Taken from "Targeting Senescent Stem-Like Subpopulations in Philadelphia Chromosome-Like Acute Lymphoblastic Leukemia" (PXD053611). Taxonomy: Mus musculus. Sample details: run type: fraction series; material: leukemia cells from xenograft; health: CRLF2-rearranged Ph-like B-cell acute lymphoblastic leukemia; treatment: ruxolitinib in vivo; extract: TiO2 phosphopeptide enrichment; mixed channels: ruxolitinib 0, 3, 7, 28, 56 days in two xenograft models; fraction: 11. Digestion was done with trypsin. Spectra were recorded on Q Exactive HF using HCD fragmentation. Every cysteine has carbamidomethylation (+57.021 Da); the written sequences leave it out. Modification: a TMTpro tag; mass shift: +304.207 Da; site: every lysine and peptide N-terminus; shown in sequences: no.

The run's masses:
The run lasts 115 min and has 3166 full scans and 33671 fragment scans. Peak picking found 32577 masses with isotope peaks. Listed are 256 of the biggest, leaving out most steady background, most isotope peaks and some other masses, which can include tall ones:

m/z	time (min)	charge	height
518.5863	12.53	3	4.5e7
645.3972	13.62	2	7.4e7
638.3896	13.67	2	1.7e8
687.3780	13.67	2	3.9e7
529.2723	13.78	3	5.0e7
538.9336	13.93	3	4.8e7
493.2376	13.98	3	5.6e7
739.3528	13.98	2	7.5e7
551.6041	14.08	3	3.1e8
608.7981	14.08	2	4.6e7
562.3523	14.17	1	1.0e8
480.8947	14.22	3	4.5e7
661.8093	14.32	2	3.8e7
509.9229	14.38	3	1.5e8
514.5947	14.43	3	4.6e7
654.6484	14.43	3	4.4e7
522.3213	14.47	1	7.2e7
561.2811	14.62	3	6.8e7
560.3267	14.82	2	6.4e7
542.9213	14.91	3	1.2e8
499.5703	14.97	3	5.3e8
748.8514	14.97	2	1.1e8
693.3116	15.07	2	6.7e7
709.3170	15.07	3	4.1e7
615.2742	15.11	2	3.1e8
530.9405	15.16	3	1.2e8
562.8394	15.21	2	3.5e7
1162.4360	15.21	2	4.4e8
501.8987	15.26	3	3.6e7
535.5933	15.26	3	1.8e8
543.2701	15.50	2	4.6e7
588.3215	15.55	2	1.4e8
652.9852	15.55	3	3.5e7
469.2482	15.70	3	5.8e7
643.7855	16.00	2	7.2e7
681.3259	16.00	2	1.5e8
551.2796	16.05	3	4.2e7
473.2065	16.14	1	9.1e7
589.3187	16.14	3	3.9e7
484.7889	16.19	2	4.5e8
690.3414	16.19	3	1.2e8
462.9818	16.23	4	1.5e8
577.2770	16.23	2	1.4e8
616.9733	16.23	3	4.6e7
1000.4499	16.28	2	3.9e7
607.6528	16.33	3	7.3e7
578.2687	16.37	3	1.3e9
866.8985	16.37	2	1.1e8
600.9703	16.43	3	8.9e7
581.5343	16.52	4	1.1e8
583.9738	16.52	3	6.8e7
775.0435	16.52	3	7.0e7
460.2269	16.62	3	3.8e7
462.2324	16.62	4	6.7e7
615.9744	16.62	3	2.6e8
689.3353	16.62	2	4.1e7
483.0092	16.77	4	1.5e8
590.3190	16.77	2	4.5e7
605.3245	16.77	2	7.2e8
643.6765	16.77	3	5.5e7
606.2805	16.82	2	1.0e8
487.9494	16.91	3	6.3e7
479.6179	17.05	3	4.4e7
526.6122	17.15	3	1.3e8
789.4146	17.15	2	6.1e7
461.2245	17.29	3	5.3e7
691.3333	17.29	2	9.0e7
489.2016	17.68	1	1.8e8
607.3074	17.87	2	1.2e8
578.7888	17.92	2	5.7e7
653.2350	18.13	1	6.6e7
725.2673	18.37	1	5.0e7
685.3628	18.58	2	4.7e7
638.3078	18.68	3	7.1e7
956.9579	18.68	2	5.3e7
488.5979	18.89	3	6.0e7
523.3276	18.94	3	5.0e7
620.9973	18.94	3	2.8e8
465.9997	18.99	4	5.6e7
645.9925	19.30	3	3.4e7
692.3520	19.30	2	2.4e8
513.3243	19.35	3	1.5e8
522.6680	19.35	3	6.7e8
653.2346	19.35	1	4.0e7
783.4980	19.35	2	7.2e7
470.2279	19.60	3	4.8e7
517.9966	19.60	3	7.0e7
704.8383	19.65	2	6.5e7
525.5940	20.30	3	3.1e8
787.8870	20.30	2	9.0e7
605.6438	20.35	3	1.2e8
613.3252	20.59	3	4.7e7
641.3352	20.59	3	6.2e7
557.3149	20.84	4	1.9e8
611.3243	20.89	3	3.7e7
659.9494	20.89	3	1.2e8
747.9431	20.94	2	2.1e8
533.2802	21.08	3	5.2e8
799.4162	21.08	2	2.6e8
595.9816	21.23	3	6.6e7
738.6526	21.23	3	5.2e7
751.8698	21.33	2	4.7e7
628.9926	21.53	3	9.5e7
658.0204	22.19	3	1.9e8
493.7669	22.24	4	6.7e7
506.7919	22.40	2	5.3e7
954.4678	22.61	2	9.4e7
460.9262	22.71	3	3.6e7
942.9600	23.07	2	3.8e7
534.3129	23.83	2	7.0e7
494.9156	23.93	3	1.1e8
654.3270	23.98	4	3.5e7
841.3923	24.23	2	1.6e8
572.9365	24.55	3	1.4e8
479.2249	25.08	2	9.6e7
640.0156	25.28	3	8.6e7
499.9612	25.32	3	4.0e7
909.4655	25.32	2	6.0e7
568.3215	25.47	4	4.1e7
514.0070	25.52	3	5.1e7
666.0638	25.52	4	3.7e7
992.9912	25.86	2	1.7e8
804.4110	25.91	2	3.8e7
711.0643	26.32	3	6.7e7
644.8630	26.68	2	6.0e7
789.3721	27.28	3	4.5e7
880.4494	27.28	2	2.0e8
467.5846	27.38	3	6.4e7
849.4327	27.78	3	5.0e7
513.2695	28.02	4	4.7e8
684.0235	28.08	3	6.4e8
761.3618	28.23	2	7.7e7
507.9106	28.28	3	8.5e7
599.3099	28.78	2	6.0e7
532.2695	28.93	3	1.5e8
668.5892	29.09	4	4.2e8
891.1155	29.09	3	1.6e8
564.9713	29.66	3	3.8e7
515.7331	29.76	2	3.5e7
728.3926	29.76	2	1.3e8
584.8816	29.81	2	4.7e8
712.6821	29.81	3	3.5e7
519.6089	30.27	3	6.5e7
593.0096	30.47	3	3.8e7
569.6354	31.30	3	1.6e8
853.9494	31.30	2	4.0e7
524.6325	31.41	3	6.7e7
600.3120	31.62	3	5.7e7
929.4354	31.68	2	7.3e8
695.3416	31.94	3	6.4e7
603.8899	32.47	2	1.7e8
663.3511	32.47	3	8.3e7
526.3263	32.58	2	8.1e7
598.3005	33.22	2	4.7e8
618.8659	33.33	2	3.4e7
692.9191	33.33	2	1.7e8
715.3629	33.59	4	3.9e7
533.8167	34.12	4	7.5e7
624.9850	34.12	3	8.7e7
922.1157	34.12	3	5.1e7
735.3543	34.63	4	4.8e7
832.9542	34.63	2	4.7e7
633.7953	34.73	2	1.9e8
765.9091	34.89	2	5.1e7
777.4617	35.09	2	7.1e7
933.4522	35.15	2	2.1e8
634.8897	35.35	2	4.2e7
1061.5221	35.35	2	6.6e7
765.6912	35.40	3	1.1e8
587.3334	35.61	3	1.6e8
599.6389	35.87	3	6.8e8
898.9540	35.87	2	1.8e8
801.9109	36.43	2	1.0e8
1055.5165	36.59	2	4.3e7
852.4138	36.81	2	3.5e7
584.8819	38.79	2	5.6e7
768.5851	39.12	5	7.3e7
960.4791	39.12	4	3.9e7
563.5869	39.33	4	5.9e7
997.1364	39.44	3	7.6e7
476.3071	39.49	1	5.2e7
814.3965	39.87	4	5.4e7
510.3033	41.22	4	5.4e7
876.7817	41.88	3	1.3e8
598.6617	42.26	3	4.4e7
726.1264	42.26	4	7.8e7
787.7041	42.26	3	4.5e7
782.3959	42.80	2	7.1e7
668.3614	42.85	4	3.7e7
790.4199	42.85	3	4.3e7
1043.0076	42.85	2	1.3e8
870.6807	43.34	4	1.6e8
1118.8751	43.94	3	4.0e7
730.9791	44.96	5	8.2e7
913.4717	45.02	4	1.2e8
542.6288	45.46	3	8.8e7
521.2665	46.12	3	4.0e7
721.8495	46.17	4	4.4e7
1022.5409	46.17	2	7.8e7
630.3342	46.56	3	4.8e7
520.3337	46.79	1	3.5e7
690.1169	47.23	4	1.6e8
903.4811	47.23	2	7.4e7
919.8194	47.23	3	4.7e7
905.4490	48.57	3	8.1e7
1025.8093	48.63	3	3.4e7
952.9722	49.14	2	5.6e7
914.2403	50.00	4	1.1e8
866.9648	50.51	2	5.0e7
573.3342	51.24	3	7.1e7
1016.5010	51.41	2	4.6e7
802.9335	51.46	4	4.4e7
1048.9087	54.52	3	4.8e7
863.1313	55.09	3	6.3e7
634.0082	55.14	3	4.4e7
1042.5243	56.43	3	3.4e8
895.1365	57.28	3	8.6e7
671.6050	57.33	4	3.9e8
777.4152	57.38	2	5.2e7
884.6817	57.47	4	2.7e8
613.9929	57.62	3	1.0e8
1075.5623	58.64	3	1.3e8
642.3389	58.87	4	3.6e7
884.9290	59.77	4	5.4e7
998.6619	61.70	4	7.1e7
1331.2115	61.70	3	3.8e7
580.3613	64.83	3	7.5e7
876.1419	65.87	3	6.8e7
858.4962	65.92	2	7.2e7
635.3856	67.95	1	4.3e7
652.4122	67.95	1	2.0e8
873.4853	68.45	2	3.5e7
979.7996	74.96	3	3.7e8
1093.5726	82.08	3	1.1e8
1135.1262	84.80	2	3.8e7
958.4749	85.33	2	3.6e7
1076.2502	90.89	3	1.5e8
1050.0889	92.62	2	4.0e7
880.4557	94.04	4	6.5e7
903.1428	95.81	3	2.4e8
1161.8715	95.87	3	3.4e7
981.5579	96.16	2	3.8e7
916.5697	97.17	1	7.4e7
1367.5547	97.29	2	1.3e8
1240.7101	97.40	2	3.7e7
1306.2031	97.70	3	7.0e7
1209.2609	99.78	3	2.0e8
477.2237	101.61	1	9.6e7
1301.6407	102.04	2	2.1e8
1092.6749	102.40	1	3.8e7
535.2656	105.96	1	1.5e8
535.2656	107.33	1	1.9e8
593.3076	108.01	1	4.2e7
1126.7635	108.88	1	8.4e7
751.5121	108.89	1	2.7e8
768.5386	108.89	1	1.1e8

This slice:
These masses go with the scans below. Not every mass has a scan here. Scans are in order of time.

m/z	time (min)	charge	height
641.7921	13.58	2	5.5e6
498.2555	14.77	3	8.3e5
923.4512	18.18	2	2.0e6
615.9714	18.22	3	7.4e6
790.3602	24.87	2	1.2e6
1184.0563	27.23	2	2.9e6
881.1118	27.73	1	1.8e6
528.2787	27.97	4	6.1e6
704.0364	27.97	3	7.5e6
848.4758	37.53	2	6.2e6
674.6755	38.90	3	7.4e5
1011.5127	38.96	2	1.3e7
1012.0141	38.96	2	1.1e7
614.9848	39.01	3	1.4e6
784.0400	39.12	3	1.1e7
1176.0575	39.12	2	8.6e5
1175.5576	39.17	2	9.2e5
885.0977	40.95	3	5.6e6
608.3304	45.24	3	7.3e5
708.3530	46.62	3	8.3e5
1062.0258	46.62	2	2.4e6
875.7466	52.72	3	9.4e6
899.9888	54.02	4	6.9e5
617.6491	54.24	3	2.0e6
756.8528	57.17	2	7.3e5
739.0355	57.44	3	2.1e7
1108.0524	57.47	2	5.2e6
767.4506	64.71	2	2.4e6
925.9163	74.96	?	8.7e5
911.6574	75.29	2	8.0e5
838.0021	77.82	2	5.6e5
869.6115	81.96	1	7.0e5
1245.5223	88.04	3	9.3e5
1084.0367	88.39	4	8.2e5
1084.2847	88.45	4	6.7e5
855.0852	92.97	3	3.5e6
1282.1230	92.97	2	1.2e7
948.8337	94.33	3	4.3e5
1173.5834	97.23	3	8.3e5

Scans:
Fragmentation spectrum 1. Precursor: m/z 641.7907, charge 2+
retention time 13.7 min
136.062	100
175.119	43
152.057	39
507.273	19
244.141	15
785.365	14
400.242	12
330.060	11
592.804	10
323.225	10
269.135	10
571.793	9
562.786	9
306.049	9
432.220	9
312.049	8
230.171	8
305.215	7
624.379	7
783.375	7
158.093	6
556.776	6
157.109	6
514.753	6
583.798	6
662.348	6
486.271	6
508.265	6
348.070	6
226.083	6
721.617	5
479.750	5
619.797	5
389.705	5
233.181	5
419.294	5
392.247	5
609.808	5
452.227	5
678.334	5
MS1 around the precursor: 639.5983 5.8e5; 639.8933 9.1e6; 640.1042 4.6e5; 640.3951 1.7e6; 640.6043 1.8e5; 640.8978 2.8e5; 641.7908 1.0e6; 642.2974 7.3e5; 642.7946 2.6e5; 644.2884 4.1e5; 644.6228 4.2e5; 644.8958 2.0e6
Fragment matches:
157.109  y1-H2O
158.093  y1-NH3
175.119  y1
244.141  y2-H3PO4
305.215  intact tag
392.247  b1
400.242  y3-H3PO4
507.273  b2
592.804  prec-H3PO4^2+
678.334  y5-H3PO4
785.365  b4
Candidate: SDYDRS(+79.97)R
Confidence in the match: 99%

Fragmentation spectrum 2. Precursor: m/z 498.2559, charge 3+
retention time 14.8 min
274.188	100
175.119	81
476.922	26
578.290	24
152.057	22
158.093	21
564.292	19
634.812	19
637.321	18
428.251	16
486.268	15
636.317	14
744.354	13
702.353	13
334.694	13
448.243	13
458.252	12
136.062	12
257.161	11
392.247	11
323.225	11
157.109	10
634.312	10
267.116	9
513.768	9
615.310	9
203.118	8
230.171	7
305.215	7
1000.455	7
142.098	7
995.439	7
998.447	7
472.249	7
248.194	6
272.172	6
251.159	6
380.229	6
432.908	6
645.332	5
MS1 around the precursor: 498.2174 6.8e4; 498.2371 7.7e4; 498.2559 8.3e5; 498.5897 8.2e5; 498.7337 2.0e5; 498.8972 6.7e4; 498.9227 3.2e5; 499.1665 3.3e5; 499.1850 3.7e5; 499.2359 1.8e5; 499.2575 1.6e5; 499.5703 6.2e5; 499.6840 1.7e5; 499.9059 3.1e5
Fragment matches:
157.109  y1-H2O
158.093  y1-NH3
175.119  y1
257.161  y2-NH3
274.188  y2
305.215  intact tag
334.694  b3-NH3^2+
392.247  b1
472.249  b5^2+
476.922  prec-CH4SO^3+
486.268  y4-CH4SO
615.310  y5-CH4SO
744.354  y6-CH4SO
Candidate: SHREEM(+15.99)EVR
Confidence in the match: 60%

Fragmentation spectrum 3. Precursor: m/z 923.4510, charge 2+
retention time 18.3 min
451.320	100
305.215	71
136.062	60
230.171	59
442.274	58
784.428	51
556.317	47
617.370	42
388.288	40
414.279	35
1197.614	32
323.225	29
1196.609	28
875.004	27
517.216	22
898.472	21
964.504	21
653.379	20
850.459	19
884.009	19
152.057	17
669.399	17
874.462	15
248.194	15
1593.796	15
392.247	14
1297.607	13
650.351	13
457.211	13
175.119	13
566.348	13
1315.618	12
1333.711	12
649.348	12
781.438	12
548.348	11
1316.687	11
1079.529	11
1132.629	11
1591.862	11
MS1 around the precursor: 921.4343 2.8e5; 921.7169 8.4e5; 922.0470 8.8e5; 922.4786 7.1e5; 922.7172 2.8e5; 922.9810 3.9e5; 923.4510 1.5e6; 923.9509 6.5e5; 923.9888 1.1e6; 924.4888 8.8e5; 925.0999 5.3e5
Fragment matches:
305.215  intact tag
414.279  a1
442.274  b1
451.320  y1
556.317  b2
566.348  y2
653.379  y3
669.399  b3
781.438  y4
784.428  b4
850.459  y5-H3PO4
874.462  prec-H3PO4^2+
898.472  b5
964.504  y6-H3PO4
1079.529  y7-H3PO4
1297.607  b9-H3PO4
Candidate: HNLDNS(+79.97)QSDK
Confidence in the match: 99%

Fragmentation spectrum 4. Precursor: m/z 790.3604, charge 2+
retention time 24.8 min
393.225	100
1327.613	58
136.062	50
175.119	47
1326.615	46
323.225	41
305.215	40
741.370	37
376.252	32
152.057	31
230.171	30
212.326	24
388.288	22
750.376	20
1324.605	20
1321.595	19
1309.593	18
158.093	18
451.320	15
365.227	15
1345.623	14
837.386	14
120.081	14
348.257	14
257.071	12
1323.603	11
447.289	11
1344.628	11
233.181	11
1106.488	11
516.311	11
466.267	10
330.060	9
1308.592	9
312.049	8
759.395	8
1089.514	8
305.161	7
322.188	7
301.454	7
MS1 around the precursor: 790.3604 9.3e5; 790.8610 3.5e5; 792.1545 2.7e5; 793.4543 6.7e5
Fragment matches:
120.081  imm. F
158.093  y1-NH3
175.119  y1
305.161  y2-NH3
305.215  intact tag
322.188  y2
348.257  a1
376.252  b1
393.225  y3
447.289  b2
516.311  b3-H3PO4
741.370  prec-H3PO4^2+
759.395  b5-H3PO4
837.386  y7
1089.514  b8-H3PO4
1106.488  y10-H3PO4
Candidate: AAS(+79.97)ENSQDAFR
Confidence in the match: 99%

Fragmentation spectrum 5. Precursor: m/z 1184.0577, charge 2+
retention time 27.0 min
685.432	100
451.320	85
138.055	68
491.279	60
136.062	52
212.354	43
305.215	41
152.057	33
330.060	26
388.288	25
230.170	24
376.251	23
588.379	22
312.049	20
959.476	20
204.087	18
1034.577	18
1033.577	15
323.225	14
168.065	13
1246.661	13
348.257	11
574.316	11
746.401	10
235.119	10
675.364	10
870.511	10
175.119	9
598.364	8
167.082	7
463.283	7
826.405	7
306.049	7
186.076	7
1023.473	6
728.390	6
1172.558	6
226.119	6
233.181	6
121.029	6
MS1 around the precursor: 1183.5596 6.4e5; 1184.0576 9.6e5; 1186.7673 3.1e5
Fragment matches:
305.215  intact tag
348.257  a1
376.251  b1
451.320  y1
463.283  a2
491.279  b2
574.316  b3-CH4SO
588.379  y2
685.432  y3
870.511  y5
1023.473  b8-H3PO4
1033.577  y6
1034.577  y6 M+1
Candidate: ADM(+15.99)T(+79.97)ASGSPDYGQPHK at M+1
Confidence in the match: 50%
Could also be: ADM(+15.99)TASGS(+79.97)PDYGQPHK at M+1, probability 25%; ADM(+15.99)TAS(+79.97)GSPDYGQPHK at M+1, probability 15%
Too few site-determining ions to place the modification firmly.

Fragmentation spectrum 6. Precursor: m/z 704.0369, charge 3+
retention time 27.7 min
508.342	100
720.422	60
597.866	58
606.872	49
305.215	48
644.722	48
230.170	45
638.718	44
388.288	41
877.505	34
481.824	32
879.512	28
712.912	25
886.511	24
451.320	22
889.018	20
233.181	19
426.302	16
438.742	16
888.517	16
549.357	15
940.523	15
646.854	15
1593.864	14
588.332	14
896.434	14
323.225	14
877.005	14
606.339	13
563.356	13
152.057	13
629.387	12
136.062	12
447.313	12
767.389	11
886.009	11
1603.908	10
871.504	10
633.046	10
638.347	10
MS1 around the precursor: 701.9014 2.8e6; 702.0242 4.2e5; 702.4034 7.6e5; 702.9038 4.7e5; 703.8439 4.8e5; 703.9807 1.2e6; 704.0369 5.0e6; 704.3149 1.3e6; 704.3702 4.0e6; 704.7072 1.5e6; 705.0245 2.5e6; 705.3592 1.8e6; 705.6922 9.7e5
Fragment matches:
305.215  intact tag
447.313  b2^2+
451.320  y1
481.824  b3-H3PO4^2+
508.342  y2
563.356  b4-H3PO4^2+
606.339  y3-NH3
646.854  b5-H3PO4^2+
720.422  y4
Candidate: KRS(+79.97)YS(+79.97)PDGK
Confidence in the match: 98%

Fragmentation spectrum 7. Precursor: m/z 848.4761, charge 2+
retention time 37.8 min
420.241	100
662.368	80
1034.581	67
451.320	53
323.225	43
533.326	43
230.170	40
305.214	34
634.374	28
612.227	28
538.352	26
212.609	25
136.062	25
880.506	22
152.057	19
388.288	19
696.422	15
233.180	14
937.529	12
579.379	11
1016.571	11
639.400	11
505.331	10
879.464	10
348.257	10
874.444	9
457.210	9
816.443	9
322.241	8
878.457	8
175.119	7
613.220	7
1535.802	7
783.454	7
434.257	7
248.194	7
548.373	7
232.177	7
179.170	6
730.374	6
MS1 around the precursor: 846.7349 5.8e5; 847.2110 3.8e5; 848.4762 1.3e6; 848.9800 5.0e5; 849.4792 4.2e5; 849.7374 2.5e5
Fragment matches:
305.214  intact tag
420.241  b1
451.320  y1
505.331  a2
533.326  b2
538.352  y2
634.374  a3
639.400  y3
662.368  b3
696.422  y4
783.454  y5
816.443  b5
880.506  y6
937.529  y7
1016.571  y8-H2O
1034.581  y8
Candidate: DLEPGPSGTSK
Confidence in the match: 99%

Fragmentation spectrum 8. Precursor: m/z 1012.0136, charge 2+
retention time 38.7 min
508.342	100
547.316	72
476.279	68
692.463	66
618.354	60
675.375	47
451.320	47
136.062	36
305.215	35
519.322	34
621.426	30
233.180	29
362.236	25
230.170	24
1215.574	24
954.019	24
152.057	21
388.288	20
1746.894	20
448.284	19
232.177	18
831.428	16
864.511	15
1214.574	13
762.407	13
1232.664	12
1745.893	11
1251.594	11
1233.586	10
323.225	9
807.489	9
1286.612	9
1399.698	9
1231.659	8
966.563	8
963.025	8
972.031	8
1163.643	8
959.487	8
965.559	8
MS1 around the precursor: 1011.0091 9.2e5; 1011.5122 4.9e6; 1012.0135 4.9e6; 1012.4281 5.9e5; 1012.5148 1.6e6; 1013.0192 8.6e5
Fragment matches:
305.215  intact tag
362.236  b1
448.284  a2
451.320  y1
476.279  b2
508.342  y2
519.322  a3
547.316  b3
618.354  b4
621.426  y3
675.375  b5
692.463  y4
762.407  b6
807.489  y5
831.428  b7-H3PO4
864.511  y6
959.487  b8-H3PO4
965.559  y7
966.563  y7 M+1
Candidate: GNAAGSS(+79.97)QTGDALGK at M+1
Confidence in the match: 95%

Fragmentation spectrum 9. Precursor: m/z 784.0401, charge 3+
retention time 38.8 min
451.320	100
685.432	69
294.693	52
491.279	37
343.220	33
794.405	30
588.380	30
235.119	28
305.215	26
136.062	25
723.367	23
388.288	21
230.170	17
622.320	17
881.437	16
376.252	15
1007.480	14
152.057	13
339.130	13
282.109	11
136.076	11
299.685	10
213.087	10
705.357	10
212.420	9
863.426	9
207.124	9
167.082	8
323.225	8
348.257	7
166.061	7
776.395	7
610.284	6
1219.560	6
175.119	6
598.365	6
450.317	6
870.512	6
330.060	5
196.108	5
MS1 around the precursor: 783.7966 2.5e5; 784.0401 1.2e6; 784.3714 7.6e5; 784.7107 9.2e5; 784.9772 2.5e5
Fragment matches:
136.076  imm. Y
207.124  PH-CO internal
213.087  PD internal
235.119  PH internal
294.693  y2^2+
305.215  intact tag
343.220  y3^2+
348.257  a1
376.252  b1
451.320  y1
491.279  b2
588.380  y2
622.320  b3
685.432  y3
705.357  b4-H2O
723.367  b4
776.395  b5-H2O
794.405  b5
863.426  b6-H2O
870.512  y5
881.437  b6
1007.480  b8-H3PO4
1219.560  b10-H3PO4
Candidate: ADMTASGS(+79.97)PDYGQPHK
Confidence in the match: 95%

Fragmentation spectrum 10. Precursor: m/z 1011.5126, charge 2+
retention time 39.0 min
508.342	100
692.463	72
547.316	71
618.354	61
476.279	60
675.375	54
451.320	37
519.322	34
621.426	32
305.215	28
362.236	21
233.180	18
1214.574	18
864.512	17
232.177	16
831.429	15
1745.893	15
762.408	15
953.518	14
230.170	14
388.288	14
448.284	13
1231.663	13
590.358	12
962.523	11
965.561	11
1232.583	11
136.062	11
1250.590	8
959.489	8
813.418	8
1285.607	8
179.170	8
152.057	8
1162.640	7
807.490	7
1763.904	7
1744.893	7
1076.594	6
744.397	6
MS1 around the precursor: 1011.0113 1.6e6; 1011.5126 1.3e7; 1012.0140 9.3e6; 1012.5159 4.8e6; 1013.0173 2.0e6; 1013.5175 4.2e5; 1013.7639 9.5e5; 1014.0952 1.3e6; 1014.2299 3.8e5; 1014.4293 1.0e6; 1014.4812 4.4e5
Fragment matches:
305.215  intact tag
362.236  b1
448.284  a2
451.320  y1
476.279  b2
508.342  y2
519.322  a3
547.316  b3
590.358  a4
618.354  b4
621.426  y3
675.375  b5
692.463  y4
744.397  b6-H2O
762.408  b6
807.490  y5
831.429  b7-H3PO4
864.512  y6
959.489  b8-H3PO4
962.523  prec-H3PO4^2+
965.561  y7
1076.594  y8-NH3
1162.640  y9-H3PO4
1232.583  b11-H3PO4
Candidate: GNAAGSS(+79.97)QTGDALGK
Confidence in the match: 98%

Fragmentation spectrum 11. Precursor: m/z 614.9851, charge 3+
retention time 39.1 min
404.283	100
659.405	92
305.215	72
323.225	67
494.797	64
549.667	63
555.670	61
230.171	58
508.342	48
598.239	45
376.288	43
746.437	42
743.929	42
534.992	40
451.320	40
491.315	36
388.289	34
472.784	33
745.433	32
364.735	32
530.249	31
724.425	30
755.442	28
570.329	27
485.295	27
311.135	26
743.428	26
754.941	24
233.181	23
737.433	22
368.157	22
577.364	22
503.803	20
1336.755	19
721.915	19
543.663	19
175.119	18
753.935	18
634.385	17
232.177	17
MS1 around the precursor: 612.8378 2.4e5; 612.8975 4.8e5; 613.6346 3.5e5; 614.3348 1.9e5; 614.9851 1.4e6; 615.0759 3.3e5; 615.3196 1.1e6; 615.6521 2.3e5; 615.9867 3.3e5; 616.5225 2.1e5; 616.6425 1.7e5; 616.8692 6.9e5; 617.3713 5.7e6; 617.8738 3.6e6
Fragment matches:
305.215  intact tag
376.288  a1
404.283  b1
451.320  y1
485.295  b7-H3PO4^2+
491.315  b2
494.797  y7-H3PO4^2+
508.342  y2
577.364  y3-H3PO4
659.405  b4-H3PO4
Candidate: VSVS(+79.97)PGRTS(+79.97)GK
Confidence in the match: 85%
Could also be: VSVS(+79.97)PGRT(+79.97)SGK, probability 15%
Too few site-determining ions to place the modification firmly.

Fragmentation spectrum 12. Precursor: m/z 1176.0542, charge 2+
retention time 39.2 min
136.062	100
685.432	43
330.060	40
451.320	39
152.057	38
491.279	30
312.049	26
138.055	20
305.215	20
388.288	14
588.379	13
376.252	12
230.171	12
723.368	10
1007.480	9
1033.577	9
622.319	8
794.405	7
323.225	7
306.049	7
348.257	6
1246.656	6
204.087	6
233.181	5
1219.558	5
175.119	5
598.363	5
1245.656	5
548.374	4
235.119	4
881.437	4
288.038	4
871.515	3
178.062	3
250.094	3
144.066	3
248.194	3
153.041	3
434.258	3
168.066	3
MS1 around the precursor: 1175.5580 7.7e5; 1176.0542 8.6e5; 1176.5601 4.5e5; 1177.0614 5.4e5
Fragment matches:
305.215  intact tag
348.257  a1
376.252  b1
451.320  y1
491.279  b2
588.379  y2
622.319  b3
685.432  y3
723.368  b4
794.405  b5
881.437  b6
1007.480  b8-H3PO4
1033.577  y6
1219.558  b10-H3PO4
1245.656  y8
1246.656  y8 M+1
Candidate: ADMTASGS(+79.97)PDYGQPHK at M+1
Confidence in the match: 90%
Could also be: ADMTAS(+79.97)GSPDYGQPHK at M+1, probability 10%
Too few site-determining ions to place the modification firmly.

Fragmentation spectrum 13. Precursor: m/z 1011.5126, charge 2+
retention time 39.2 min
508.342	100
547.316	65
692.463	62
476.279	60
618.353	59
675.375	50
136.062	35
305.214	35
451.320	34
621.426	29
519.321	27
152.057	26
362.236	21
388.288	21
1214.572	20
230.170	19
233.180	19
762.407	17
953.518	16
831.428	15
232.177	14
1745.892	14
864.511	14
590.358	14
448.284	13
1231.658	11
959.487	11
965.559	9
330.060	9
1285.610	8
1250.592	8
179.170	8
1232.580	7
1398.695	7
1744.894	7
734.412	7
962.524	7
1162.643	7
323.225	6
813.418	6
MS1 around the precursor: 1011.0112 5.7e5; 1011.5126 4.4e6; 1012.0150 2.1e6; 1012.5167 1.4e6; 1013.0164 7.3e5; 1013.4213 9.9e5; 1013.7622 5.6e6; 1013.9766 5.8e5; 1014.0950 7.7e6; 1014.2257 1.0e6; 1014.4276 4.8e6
The same precursor as scan 10 and at about the same time. Recurring here: that scan's b5, b6, y1, y2, y3, y4, y6 and y7.
Fragment matches:
305.214  intact tag
362.236  b1
448.284  a2
451.320  y1
476.279  b2
508.342  y2
519.321  a3
547.316  b3
590.358  a4
618.353  b4
621.426  y3
675.375  b5
692.463  y4
734.412  a6
762.407  b6
831.428  b7-H3PO4
864.511  y6
959.487  b8-H3PO4
962.524  prec-H3PO4^2+
965.559  y7
1162.643  y9-H3PO4
1232.580  b11-H3PO4
Candidate: GNAAGSS(+79.97)QTGDALGK
Confidence in the match: 98%

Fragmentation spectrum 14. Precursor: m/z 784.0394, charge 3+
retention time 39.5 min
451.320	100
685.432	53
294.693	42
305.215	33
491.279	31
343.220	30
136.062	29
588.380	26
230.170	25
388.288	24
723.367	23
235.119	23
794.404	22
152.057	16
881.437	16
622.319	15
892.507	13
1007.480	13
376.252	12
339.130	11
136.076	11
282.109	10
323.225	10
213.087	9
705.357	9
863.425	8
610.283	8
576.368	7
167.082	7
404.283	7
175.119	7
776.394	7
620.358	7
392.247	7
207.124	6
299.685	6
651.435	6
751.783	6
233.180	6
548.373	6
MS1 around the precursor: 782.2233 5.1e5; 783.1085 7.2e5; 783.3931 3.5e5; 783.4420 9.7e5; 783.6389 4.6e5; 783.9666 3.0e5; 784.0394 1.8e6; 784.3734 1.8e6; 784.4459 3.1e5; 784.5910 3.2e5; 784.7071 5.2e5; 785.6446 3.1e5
The same precursor as scan 9. The peaks in common include scan 9's b4, b5, b6, y1, y2, y2^2+, y3 and y3^2+.
Fragment matches:
136.076  imm. Y
207.124  PH-CO internal
213.087  PD internal
235.119  PH internal
294.693  y2^2+
305.215  intact tag
343.220  y3^2+
376.252  b1
451.320  y1
491.279  b2
588.380  y2
622.319  b3
685.432  y3
705.357  b4-H2O
723.367  b4
776.394  b5-H2O
794.404  b5
863.425  b6-H2O
881.437  b6
1007.480  b8-H3PO4
Candidate: ADMTASGS(+79.97)PDYGQPHK
Confidence in the match: 95%

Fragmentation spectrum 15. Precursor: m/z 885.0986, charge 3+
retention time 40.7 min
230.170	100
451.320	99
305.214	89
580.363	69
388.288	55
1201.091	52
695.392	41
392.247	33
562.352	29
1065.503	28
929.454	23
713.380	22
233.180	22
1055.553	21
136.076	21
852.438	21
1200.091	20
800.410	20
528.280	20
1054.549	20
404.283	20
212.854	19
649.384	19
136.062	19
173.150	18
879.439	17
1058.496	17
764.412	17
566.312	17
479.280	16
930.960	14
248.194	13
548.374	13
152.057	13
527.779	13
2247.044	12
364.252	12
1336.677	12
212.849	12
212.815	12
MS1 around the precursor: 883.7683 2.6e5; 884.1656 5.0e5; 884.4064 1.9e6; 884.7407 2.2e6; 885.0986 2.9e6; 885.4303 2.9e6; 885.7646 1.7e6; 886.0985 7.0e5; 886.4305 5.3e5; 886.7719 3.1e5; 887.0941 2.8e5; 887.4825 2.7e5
Fragment matches:
305.214  intact tag
364.252  a1
392.247  b1
451.320  y1
479.280  b2
562.352  y2-H2O
566.312  b3
580.363  y2
695.392  y3
713.380  b4
800.410  b5
852.438  prec-H3PO4^3+
879.439  y5-H3PO4
929.454  b6
930.960  b12-H3PO4^2+
1058.496  b7
1065.503  y7-H3PO4
Candidate: SSSFSEEKGES(+79.97)DDEK
Confidence in the match: 99%

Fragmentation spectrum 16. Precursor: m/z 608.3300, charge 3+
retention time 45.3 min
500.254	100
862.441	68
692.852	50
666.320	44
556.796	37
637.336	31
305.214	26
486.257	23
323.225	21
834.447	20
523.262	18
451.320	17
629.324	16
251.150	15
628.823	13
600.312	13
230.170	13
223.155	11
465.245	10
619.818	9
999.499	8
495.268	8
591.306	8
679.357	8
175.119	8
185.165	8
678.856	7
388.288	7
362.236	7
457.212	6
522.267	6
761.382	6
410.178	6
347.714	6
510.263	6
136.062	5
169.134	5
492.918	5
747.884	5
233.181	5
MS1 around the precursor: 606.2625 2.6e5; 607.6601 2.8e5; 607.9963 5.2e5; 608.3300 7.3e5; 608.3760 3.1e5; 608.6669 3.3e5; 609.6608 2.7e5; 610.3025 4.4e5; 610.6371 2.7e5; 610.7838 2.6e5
Fragment matches:
223.155  HI-CO internal
251.150  HI internal
305.214  intact tag
410.178  SGQH internal
465.245  b1
500.254  b7^2+
522.267  b2
556.796  b8^2+
591.306  b9-H2O^2+
600.312  b9^2+
619.818  b10-H2O^2+
628.823  b10^2+
629.324  b10^2+ M+1
666.320  b4
692.852  b11^2+
761.382  b12^2+
834.447  a6
862.441  b6
999.499  b7
Candidate: CGSGPVHISGQHLVA
Confidence in the match: 90%

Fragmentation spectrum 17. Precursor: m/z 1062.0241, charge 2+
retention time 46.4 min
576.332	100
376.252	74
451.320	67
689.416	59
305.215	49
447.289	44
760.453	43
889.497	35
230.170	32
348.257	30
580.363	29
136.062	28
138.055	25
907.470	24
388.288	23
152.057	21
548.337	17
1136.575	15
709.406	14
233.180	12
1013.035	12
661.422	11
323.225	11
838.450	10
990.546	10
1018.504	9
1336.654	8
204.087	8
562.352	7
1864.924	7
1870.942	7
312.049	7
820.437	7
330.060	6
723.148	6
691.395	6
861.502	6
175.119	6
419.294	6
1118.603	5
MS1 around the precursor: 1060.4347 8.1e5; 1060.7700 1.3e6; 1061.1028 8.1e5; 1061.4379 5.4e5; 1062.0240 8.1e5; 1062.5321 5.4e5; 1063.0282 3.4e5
Fragment matches:
305.215  intact tag
348.257  a1
376.252  b1
419.294  a2
447.289  b2
451.320  y1
548.337  a3
562.352  y2-H2O
576.332  b3
580.363  y2
661.422  a4
689.416  b4
691.395  y3-H2O
709.406  y3
760.453  b5
820.437  y4-H2O
838.450  y4
861.502  a6
889.497  b6
907.470  y5-H3PO4
990.546  b7
1013.035  prec-H3PO4^2+
1118.603  b8
1136.575  y7-H3PO4
1336.654  y9-H3PO4
Candidate: AAELAETQS(+79.97)EEEK
Confidence in the match: 99%

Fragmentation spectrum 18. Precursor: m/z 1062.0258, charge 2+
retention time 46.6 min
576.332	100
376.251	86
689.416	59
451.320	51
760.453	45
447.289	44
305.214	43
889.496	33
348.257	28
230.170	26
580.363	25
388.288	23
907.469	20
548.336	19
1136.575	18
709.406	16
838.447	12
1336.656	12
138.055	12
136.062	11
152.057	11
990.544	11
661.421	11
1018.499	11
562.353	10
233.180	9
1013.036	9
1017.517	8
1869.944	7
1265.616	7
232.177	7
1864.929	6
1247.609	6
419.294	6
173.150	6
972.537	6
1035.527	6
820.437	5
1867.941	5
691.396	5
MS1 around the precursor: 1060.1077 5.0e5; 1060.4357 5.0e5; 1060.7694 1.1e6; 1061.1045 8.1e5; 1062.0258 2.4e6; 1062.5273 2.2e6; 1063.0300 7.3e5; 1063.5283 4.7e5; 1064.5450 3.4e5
Same precursor as scan 17 and at about the same time. Recurring here: scan 17's b4, b5, b6, b7, y1, y2, y3 and y4.
Fragment matches:
305.214  intact tag
348.257  a1
376.251  b1
419.294  a2
447.289  b2
451.320  y1
548.336  a3
562.353  y2-H2O
576.332  b3
580.363  y2
661.421  a4
689.416  b4
691.396  y3-H2O
709.406  y3
760.453  b5
820.437  y4-H2O
838.447  y4
889.496  b6
907.469  y5-H3PO4
972.537  b7-H2O
990.544  b7
1013.036  prec-H3PO4^2+
1035.527  y6-H3PO4
1136.575  y7-H3PO4
1265.616  y8-H3PO4
1336.656  y9-H3PO4
Candidate: AAELAETQS(+79.97)EEEK
Confidence in the match: 99%

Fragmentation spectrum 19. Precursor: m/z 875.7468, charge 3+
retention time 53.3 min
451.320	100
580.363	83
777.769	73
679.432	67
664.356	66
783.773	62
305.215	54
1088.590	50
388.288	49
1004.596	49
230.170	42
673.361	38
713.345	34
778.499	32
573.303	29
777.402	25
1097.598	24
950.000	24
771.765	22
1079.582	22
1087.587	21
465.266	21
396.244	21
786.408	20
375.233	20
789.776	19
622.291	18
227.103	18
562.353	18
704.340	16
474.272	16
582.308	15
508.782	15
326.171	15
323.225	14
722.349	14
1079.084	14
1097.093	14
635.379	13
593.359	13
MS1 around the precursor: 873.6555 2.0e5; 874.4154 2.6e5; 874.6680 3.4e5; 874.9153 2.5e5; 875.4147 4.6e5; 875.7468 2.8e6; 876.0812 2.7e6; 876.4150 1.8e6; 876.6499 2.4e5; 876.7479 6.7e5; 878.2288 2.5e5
Fragment matches:
305.215  intact tag
326.171  PEV internal
396.244  b4^2+
451.320  y1
474.272  b6-H3PO4^2+
562.353  y2-H2O
580.363  y2
622.291  b8-H3PO4^2+
635.379  b3
679.432  y3
778.499  y4
1004.596  y6
Candidate: SSRRSS(+79.97)S(+79.97)ELS(+79.97)PEVVEK
Confidence in the match: 70%
Could also be: SSRRS(+79.97)SS(+79.97)ELS(+79.97)PEVVEK, probability 20%
Too few site-determining ions to place the modification firmly.

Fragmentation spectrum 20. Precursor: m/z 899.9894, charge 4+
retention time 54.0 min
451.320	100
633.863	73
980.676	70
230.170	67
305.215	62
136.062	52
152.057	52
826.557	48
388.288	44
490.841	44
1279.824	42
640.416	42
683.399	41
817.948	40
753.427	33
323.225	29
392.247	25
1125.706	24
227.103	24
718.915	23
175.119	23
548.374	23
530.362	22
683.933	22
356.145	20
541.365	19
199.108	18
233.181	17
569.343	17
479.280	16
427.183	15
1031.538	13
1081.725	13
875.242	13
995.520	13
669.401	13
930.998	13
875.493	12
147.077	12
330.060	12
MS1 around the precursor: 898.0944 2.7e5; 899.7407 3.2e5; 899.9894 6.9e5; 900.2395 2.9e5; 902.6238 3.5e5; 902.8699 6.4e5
Fragment matches:
199.108  PT internal
227.103  EP internal
305.215  intact tag
356.145  EPE internal
392.247  b1
427.183  PEEA internal
451.320  y1
479.280  b2
490.841  y3^2+
530.362  PK internal
541.365  y4^2+
569.343  b5^2+
633.863  b6^2+
640.416  y6^2+
683.399  b7^2+
683.933  y7^2+
718.915  b8^2+
753.427  b9-H3PO4^2+
817.948  b10-H3PO4^2+
875.242  prec-H3PO4^4+
875.493  y11-NH3^2+
930.998  b12-H3PO4^2+
980.676  y3
995.520  b13-H3PO4^2+
1081.725  y4
1279.824  y6
Candidate: SSPKEEVAS(+79.97)EPEEAASPTTPKK at M+1
Confidence in the match: 99%

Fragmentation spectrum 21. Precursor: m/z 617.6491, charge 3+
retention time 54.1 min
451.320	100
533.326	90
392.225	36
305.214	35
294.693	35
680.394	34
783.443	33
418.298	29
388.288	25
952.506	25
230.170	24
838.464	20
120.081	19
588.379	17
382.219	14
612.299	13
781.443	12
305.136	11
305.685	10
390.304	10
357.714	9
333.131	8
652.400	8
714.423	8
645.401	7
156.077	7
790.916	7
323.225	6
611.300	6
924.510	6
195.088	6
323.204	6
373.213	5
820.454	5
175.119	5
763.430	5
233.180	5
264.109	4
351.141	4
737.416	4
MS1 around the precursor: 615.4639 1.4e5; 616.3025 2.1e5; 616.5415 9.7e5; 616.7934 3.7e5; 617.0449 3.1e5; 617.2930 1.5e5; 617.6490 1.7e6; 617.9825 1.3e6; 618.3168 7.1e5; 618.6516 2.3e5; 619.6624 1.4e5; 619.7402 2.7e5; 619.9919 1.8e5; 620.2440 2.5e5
Fragment matches:
120.081  imm. F
195.088  GH internal
294.693  y2^2+
305.214  intact tag
323.204  y3^2+
357.714  y4-H3PO4^2+
390.304  a1
418.298  b1
451.320  y1
533.326  b2
588.379  y2
645.401  y3
652.400  a3
680.394  b3
714.423  y4-H3PO4
763.430  b4-H2O
781.443  b4
820.454  b5-H2O
838.464  b5
924.510  a6
952.506  b6
Candidate: LDFTGNSS(+79.97)GHK
Confidence in the match: 95%

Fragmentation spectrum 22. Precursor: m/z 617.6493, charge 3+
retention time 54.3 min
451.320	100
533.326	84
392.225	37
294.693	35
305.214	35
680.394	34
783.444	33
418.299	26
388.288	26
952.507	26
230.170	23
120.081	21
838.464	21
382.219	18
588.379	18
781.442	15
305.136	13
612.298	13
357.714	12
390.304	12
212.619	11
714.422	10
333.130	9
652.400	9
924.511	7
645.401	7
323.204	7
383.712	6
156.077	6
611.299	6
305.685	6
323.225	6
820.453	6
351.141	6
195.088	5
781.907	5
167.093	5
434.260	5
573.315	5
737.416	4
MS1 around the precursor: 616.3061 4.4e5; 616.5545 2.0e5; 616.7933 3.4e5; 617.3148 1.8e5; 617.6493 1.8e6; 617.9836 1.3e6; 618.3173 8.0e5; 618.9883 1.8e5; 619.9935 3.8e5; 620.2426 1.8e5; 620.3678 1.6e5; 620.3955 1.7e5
The same precursor as scan 21 and at about the same time. Recurring here: that scan's b4, b5, b6, y1, y2, y2^2+, y3 and y3^2+.
Fragment matches:
120.081  imm. F
167.093  GH-CO internal
195.088  GH internal
294.693  y2^2+
305.214  intact tag
323.204  y3^2+
357.714  y4-H3PO4^2+
390.304  a1
418.299  b1
451.320  y1
533.326  b2
588.379  y2
645.401  y3
652.400  a3
680.394  b3
714.422  y4-H3PO4
781.442  b4
820.453  b5-H2O
838.464  b5
924.511  a6
952.507  b6
Candidate: LDFTGNSS(+79.97)GHK
Confidence in the match: 95%

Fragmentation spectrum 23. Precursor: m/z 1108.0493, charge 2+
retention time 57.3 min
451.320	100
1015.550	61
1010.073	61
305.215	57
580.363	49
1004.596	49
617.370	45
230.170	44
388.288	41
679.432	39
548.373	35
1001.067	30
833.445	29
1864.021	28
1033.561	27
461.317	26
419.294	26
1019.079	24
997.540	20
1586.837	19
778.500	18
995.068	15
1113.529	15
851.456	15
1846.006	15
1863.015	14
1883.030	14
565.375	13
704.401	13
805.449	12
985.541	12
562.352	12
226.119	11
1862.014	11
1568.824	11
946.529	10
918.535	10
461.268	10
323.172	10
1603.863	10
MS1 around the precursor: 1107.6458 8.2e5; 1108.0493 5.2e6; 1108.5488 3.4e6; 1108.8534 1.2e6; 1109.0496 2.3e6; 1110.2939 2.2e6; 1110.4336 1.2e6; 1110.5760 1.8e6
Fragment matches:
305.215  intact tag
451.320  y1
461.317  b1
562.352  y2-H2O
580.363  y2
617.370  b3-H3PO4
679.432  y3
704.401  b4-H3PO4
778.500  y4
833.445  b5-H3PO4
946.529  b6-H3PO4
1004.596  y6
1113.529  b7-H3PO4
Candidate: RSS(+79.97)SELS(+79.97)PEVVEK
Confidence in the match: 50%
Could also be: RSSS(+79.97)ELS(+79.97)PEVVEK, probability 35%; RS(+79.97)SSELS(+79.97)PEVVEK, probability 15%
Too few site-determining ions to place the modification firmly.

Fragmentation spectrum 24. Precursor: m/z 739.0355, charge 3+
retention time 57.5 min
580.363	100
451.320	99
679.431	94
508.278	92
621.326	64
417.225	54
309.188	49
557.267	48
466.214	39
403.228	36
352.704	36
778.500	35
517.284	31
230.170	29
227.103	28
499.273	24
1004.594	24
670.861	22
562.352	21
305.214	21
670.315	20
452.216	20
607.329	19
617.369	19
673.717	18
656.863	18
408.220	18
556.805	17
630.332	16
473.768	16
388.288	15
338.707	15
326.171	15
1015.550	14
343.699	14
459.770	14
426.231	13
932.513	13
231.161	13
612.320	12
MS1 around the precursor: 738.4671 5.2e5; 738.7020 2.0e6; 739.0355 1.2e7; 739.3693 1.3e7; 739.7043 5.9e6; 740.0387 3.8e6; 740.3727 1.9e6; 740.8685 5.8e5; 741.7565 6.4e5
Fragment matches:
227.103  PE internal
231.161  b1^2+
305.214  intact tag
309.188  b3-H3PO4^2+
326.171  PEV internal
352.704  b4-H3PO4^2+
417.225  b5-H3PO4^2+
451.320  y1
466.214  b5^2+
473.768  b6-H3PO4^2+
557.267  b7-H3PO4^2+
562.352  y2-H2O
580.363  y2
617.369  b3-H3PO4
670.315  b9-H3PO4^2+
679.431  y3
778.500  y4
1004.594  y6
Candidate: RSS(+79.97)SELS(+79.97)PEVVEK
Confidence in the match: 70%
Could also be: RS(+79.97)SSELS(+79.97)PEVVEK, probability 20%; RSSS(+79.97)ELS(+79.97)PEVVEK, probability 5%
Too few site-determining ions to place the modification firmly.

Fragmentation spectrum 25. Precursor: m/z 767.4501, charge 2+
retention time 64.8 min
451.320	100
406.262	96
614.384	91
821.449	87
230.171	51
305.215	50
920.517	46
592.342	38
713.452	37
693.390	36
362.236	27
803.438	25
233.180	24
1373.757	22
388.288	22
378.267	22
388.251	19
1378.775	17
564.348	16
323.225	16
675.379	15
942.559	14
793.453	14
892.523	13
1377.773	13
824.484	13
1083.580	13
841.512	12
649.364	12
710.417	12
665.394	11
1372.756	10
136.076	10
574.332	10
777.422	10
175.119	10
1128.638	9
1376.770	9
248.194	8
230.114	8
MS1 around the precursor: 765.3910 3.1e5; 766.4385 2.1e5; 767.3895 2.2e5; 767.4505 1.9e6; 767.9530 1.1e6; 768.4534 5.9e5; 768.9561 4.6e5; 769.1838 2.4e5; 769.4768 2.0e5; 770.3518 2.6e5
Fragment matches:
136.076  imm. Y
230.114  TQ internal
305.215  intact tag
378.267  a1
406.262  b1
451.320  y1
564.348  a2
574.332  b2-H2O
592.342  b2
614.384  y2
665.394  a3
675.379  b3-H2O
693.390  b3
713.452  y3
793.453  a4
803.438  b4-H2O
821.449  b4
824.484  y4-NH3
841.512  y4
892.523  a5
920.517  b5
942.559  y5
1083.580  b6
1128.638  y6
Candidate: TWTQVYK
Confidence in the match: 99%

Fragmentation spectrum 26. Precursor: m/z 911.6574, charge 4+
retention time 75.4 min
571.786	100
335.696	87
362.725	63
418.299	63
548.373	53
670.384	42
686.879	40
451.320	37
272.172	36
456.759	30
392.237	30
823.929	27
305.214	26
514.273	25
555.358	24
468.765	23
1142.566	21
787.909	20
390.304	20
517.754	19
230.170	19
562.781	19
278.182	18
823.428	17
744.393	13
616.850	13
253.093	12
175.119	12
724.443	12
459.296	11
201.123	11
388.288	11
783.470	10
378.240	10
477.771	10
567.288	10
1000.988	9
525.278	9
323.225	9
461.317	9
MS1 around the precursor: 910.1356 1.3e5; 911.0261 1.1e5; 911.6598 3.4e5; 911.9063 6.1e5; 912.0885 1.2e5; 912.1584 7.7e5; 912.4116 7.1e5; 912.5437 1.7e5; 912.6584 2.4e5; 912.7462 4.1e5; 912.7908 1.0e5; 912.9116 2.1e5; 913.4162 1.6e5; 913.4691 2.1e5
Fragment matches:
175.119  y1
305.214  intact tag
Candidate: AMAQEDSESLEEDSSSEEEDETPAQATPLGR at M+1
Confidence in the match: 50%
Could also be: HYRDCMGDMDGRAPGGACM(+15.99)QNAMLLQPNR at M+1, probability 10%
The fragments do not clearly separate these candidates.

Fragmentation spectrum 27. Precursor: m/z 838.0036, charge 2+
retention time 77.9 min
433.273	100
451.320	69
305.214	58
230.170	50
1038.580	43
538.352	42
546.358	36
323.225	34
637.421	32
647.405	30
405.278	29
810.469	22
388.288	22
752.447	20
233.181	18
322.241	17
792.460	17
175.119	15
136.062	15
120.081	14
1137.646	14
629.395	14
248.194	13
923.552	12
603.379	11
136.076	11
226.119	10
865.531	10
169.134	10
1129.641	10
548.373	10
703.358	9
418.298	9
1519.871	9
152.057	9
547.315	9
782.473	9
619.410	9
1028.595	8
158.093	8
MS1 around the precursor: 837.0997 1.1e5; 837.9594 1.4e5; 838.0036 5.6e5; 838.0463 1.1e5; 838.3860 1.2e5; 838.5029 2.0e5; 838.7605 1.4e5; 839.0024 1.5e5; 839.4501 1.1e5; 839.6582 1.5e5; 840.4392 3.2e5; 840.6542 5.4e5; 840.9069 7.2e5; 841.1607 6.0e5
Fragment matches:
136.076  imm. Y
305.214  intact tag
405.278  a1
433.273  b1
451.320  y1
538.352  y2
546.358  b2
619.410  a3
629.395  b3-H2O
637.421  y3
647.405  b3
752.447  y4
782.473  a4
792.460  b4-H2O
810.469  b4
865.531  y5
923.552  b5
1028.595  y6
1038.580  b6
1129.641  y7
1137.646  b7
Candidate: QLTYLDVSK
Confidence in the match: 99%

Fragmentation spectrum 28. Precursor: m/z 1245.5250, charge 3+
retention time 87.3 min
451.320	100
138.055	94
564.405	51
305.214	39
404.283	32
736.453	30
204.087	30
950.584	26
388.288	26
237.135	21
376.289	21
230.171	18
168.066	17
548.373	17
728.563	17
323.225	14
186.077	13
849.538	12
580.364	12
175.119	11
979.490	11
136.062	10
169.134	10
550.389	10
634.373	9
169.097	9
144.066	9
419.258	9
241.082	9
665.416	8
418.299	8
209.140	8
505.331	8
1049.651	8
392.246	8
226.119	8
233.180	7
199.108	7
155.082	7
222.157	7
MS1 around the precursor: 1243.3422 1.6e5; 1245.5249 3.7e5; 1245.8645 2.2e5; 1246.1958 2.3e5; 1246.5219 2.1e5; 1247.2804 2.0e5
Fragment matches:
209.140  VH-CO internal
237.135  VH internal
305.214  intact tag
376.289  a1
404.283  b1
451.320  y1
505.331  b2
564.405  y2
634.373  b3
736.453  y4
849.538  y5
950.584  y6
979.490  b6
1049.651  y7
Candidate: VTETEDDS(+79.97)DS(+79.97)DSDDDEDDVHVTIGDIK
Confidence in the match: 35%
Could also be: VTETEDDS(+79.97)DSDS(+79.97)DDDEDDVHVTIGDIK, probability 35%; VTETEDDSDS(+79.97)DS(+79.97)DDDEDDVHVTIGDIK, probability 10%
Too few site-determining ions to place the modification firmly.

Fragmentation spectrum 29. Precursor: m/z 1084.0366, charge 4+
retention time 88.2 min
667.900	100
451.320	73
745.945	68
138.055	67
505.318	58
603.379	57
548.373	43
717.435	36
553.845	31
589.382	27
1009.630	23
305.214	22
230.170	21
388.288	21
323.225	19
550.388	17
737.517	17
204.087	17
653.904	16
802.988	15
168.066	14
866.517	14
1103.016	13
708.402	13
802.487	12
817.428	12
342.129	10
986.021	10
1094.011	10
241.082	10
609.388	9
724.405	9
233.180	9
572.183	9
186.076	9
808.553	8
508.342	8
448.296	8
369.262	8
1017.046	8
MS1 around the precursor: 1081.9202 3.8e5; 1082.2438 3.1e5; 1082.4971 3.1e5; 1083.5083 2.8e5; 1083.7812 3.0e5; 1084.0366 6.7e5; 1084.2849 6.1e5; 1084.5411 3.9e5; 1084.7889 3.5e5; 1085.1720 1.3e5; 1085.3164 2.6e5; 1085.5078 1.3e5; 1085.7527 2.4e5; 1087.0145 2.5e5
Fragment matches:
305.214  intact tag
342.129  PED internal
369.262  b1^2+
448.296  b3^2+
451.320  y1
505.318  b4^2+
548.373  y2
553.845  b5^2+
572.183  PEDDD internal
603.379  b6^2+
667.900  b7^2+
708.402  y3
717.435  b8^2+
737.517  b1
745.945  b9^2+
802.487  b10^2+
802.988  b10^2+ M+1
808.553  b2
866.517  b11^2+
1009.630  b4
Candidate: KASNPVEVGIQVT(+79.97)PEDDDCLSTSS(+79.97)RGICPK at M+1
Confidence in the match: 20%
Could also be: KASNPVEVGIQVT(+79.97)PEDDDCLSTS(+79.97)SRGICPK at M+1, probability 20%; KASNPVEVGIQVT(+79.97)PEDDDCLS(+79.97)TSSRGICPK at M+1, probability 15%; KASNPVEVGIQVT(+79.97)PEDDDCLST(+79.97)SSRGICPK at M+1, probability 10%
Too few site-determining ions to place the modification firmly.

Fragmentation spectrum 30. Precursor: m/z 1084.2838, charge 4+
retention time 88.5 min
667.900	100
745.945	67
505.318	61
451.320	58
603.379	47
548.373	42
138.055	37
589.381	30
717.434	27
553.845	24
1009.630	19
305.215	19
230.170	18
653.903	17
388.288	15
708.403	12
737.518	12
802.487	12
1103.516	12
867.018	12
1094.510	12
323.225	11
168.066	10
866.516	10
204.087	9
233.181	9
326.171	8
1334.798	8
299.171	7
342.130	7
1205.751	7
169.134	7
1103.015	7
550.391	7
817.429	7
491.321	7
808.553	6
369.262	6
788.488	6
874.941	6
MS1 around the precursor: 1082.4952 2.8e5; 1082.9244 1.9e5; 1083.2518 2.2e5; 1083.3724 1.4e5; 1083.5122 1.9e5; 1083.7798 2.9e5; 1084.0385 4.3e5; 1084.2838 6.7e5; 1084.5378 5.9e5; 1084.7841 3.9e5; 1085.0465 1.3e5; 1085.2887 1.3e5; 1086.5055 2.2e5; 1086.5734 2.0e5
Fragment matches:
299.171  GIQ internal
305.215  intact tag
326.171  PVE internal
342.130  PED internal
369.262  b1^2+
451.320  y1
505.318  b4^2+
548.373  y2
553.845  b5^2+
603.379  b6^2+
667.900  b7^2+
708.403  y3
717.434  b8^2+
737.518  b1
745.945  b9^2+
802.487  b10^2+
808.553  b2
866.516  b11^2+
867.018  b11^2+ M+1
1009.630  b4
1205.751  b6
1334.798  b7
Candidate: KASNPVEVGIQVT(+79.97)PEDDDCLSTSS(+79.97)RGICPK at M+2
Confidence in the match: 20%
Could also be: KASNPVEVGIQVT(+79.97)PEDDDCLSTS(+79.97)SRGICPK at M+2, probability 20%; KASNPVEVGIQVT(+79.97)PEDDDCLS(+79.97)TSSRGICPK at M+2, probability 15%; KASNPVEVGIQVT(+79.97)PEDDDCLST(+79.97)SSRGICPK at M+2, probability 10%
Too few site-determining ions to place the modification firmly.

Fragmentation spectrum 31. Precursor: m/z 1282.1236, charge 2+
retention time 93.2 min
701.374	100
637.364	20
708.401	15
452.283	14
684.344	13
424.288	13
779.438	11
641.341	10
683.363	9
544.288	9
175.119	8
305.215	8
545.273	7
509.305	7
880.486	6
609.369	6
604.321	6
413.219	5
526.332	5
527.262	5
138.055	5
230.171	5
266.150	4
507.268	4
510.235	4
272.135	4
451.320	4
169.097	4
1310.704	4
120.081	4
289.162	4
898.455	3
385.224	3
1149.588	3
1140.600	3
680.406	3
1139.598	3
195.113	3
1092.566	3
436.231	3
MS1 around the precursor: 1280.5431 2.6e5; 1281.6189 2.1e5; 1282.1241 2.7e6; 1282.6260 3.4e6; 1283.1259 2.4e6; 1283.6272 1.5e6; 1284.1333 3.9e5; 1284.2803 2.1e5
Fragment matches:
120.081  imm. F
169.097  PA internal
175.119  y1
195.113  PP internal
266.150  PPA internal
272.135  y2-NH3
289.162  y2
305.215  intact tag
413.219  PPAF internal
424.288  a1
436.231  y3
452.283  b1
507.268  y4
509.305  b2
527.262  PPAFN internal
604.321  y5
609.369  a3
637.364  b3
680.406  a4
684.344  y6-NH3
701.374  y6
708.401  b4
779.438  b5
880.486  b6
898.455  y9-H3PO4
1092.566  b8-CH4SO
1139.598  y12-H3PO4
1140.600  y12-H3PO4 M+1
1149.588  b9-CH4SO
Candidate: FGQAATM(+15.99)EGIGAIGGT(+79.97)PPAFNR
Confidence in the match: 99%

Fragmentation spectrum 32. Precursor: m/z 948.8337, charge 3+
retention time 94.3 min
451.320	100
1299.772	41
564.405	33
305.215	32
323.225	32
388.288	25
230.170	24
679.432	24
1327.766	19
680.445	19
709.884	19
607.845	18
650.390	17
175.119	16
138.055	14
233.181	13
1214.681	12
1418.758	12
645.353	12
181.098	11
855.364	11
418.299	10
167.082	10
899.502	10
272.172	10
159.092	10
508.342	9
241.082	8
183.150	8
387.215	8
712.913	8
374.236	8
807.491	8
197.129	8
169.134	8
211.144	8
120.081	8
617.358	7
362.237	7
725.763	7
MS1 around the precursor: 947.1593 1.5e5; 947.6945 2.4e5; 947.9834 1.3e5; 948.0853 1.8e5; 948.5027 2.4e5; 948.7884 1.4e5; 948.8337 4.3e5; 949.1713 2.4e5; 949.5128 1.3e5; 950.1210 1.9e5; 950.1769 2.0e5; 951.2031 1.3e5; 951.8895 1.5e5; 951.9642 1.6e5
Fragment matches:
159.092  imm. W
183.150  LP-CO internal
211.144  LP internal
305.215  intact tag
387.215  b4-H3PO4^2+
451.320  y1
564.405  y2
607.845  b9-H3PO4^2+
679.432  y3
709.884  y10^2+
712.913  b11-H3PO4^2+
807.491  y4
1214.681  b9-H3PO4
1327.766  b10-H3PO4
1418.758  y10
Candidate: S(+79.97)ENRVVVSGLPPSGSWQDLK at M+1
Confidence in the match: 80%
Could also be: SENRVVVS(+79.97)GLPPSGSWQDLK at M+1, probability 10%
Too few site-determining ions to place the modification firmly.

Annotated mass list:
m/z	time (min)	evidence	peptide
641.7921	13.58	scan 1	SDYDRS(+79.97)R
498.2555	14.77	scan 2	SHREEM(+15.99)EVR (uncertain)
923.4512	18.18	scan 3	HNLDNS(+79.97)QSDK
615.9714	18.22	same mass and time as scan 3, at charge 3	HNLDNS(+79.97)QSDK
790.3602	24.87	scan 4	AAS(+79.97)ENSQDAFR
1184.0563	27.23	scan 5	ADM(+15.99)T(+79.97)ASGSPDYGQPHK at M+1 (site uncertain)
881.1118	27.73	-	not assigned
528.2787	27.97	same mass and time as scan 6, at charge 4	KRS(+79.97)YS(+79.97)PDGK
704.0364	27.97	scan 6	KRS(+79.97)YS(+79.97)PDGK
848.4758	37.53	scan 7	DLEPGPSGTSK
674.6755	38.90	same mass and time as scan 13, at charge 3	GNAAGSS(+79.97)QTGDALGK
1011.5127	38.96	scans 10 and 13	GNAAGSS(+79.97)QTGDALGK
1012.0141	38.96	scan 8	GNAAGSS(+79.97)QTGDALGK at M+1
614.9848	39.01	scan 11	VSVS(+79.97)PGRTS(+79.97)GK (site uncertain)
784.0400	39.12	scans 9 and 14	ADMTASGS(+79.97)PDYGQPHK
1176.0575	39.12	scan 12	ADMTASGS(+79.97)PDYGQPHK at M+1 (site uncertain)
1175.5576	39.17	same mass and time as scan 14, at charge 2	ADMTASGS(+79.97)PDYGQPHK
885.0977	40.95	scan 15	SSSFSEEKGES(+79.97)DDEK
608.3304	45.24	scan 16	CGSGPVHISGQHLVA
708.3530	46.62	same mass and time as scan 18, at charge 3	AAELAETQS(+79.97)EEEK
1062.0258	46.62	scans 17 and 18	AAELAETQS(+79.97)EEEK
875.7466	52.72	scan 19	SSRRSS(+79.97)S(+79.97)ELS(+79.97)PEVVEK (site uncertain)
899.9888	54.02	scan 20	SSPKEEVAS(+79.97)EPEEAASPTTPKK at M+1
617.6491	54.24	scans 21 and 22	LDFTGNSS(+79.97)GHK
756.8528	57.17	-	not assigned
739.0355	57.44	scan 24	RSS(+79.97)SELS(+79.97)PEVVEK (site uncertain)
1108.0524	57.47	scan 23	RSS(+79.97)SELS(+79.97)PEVVEK (site uncertain)
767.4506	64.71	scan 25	TWTQVYK
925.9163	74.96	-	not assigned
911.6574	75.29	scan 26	AMAQEDSESLEEDSSSEEEDETPAQATPLGR at M+1 (only a guess)
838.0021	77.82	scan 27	QLTYLDVSK
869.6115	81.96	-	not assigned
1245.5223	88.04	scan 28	VTETEDDS(+79.97)DS(+79.97)DSDDDEDDVHVTIGDIK (site uncertain)
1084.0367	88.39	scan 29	KASNPVEVGIQVT(+79.97)PEDDDCLSTSS(+79.97)RGICPK at M+1 (only a guess)
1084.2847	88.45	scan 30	KASNPVEVGIQVT(+79.97)PEDDDCLSTSS(+79.97)RGICPK at M+2 (only a guess)
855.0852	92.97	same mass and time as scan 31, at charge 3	FGQAATM(+15.99)EGIGAIGGT(+79.97)PPAFNR
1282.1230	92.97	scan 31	FGQAATM(+15.99)EGIGAIGGT(+79.97)PPAFNR
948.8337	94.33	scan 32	S(+79.97)ENRVVVSGLPPSGSWQDLK at M+1 (site uncertain)
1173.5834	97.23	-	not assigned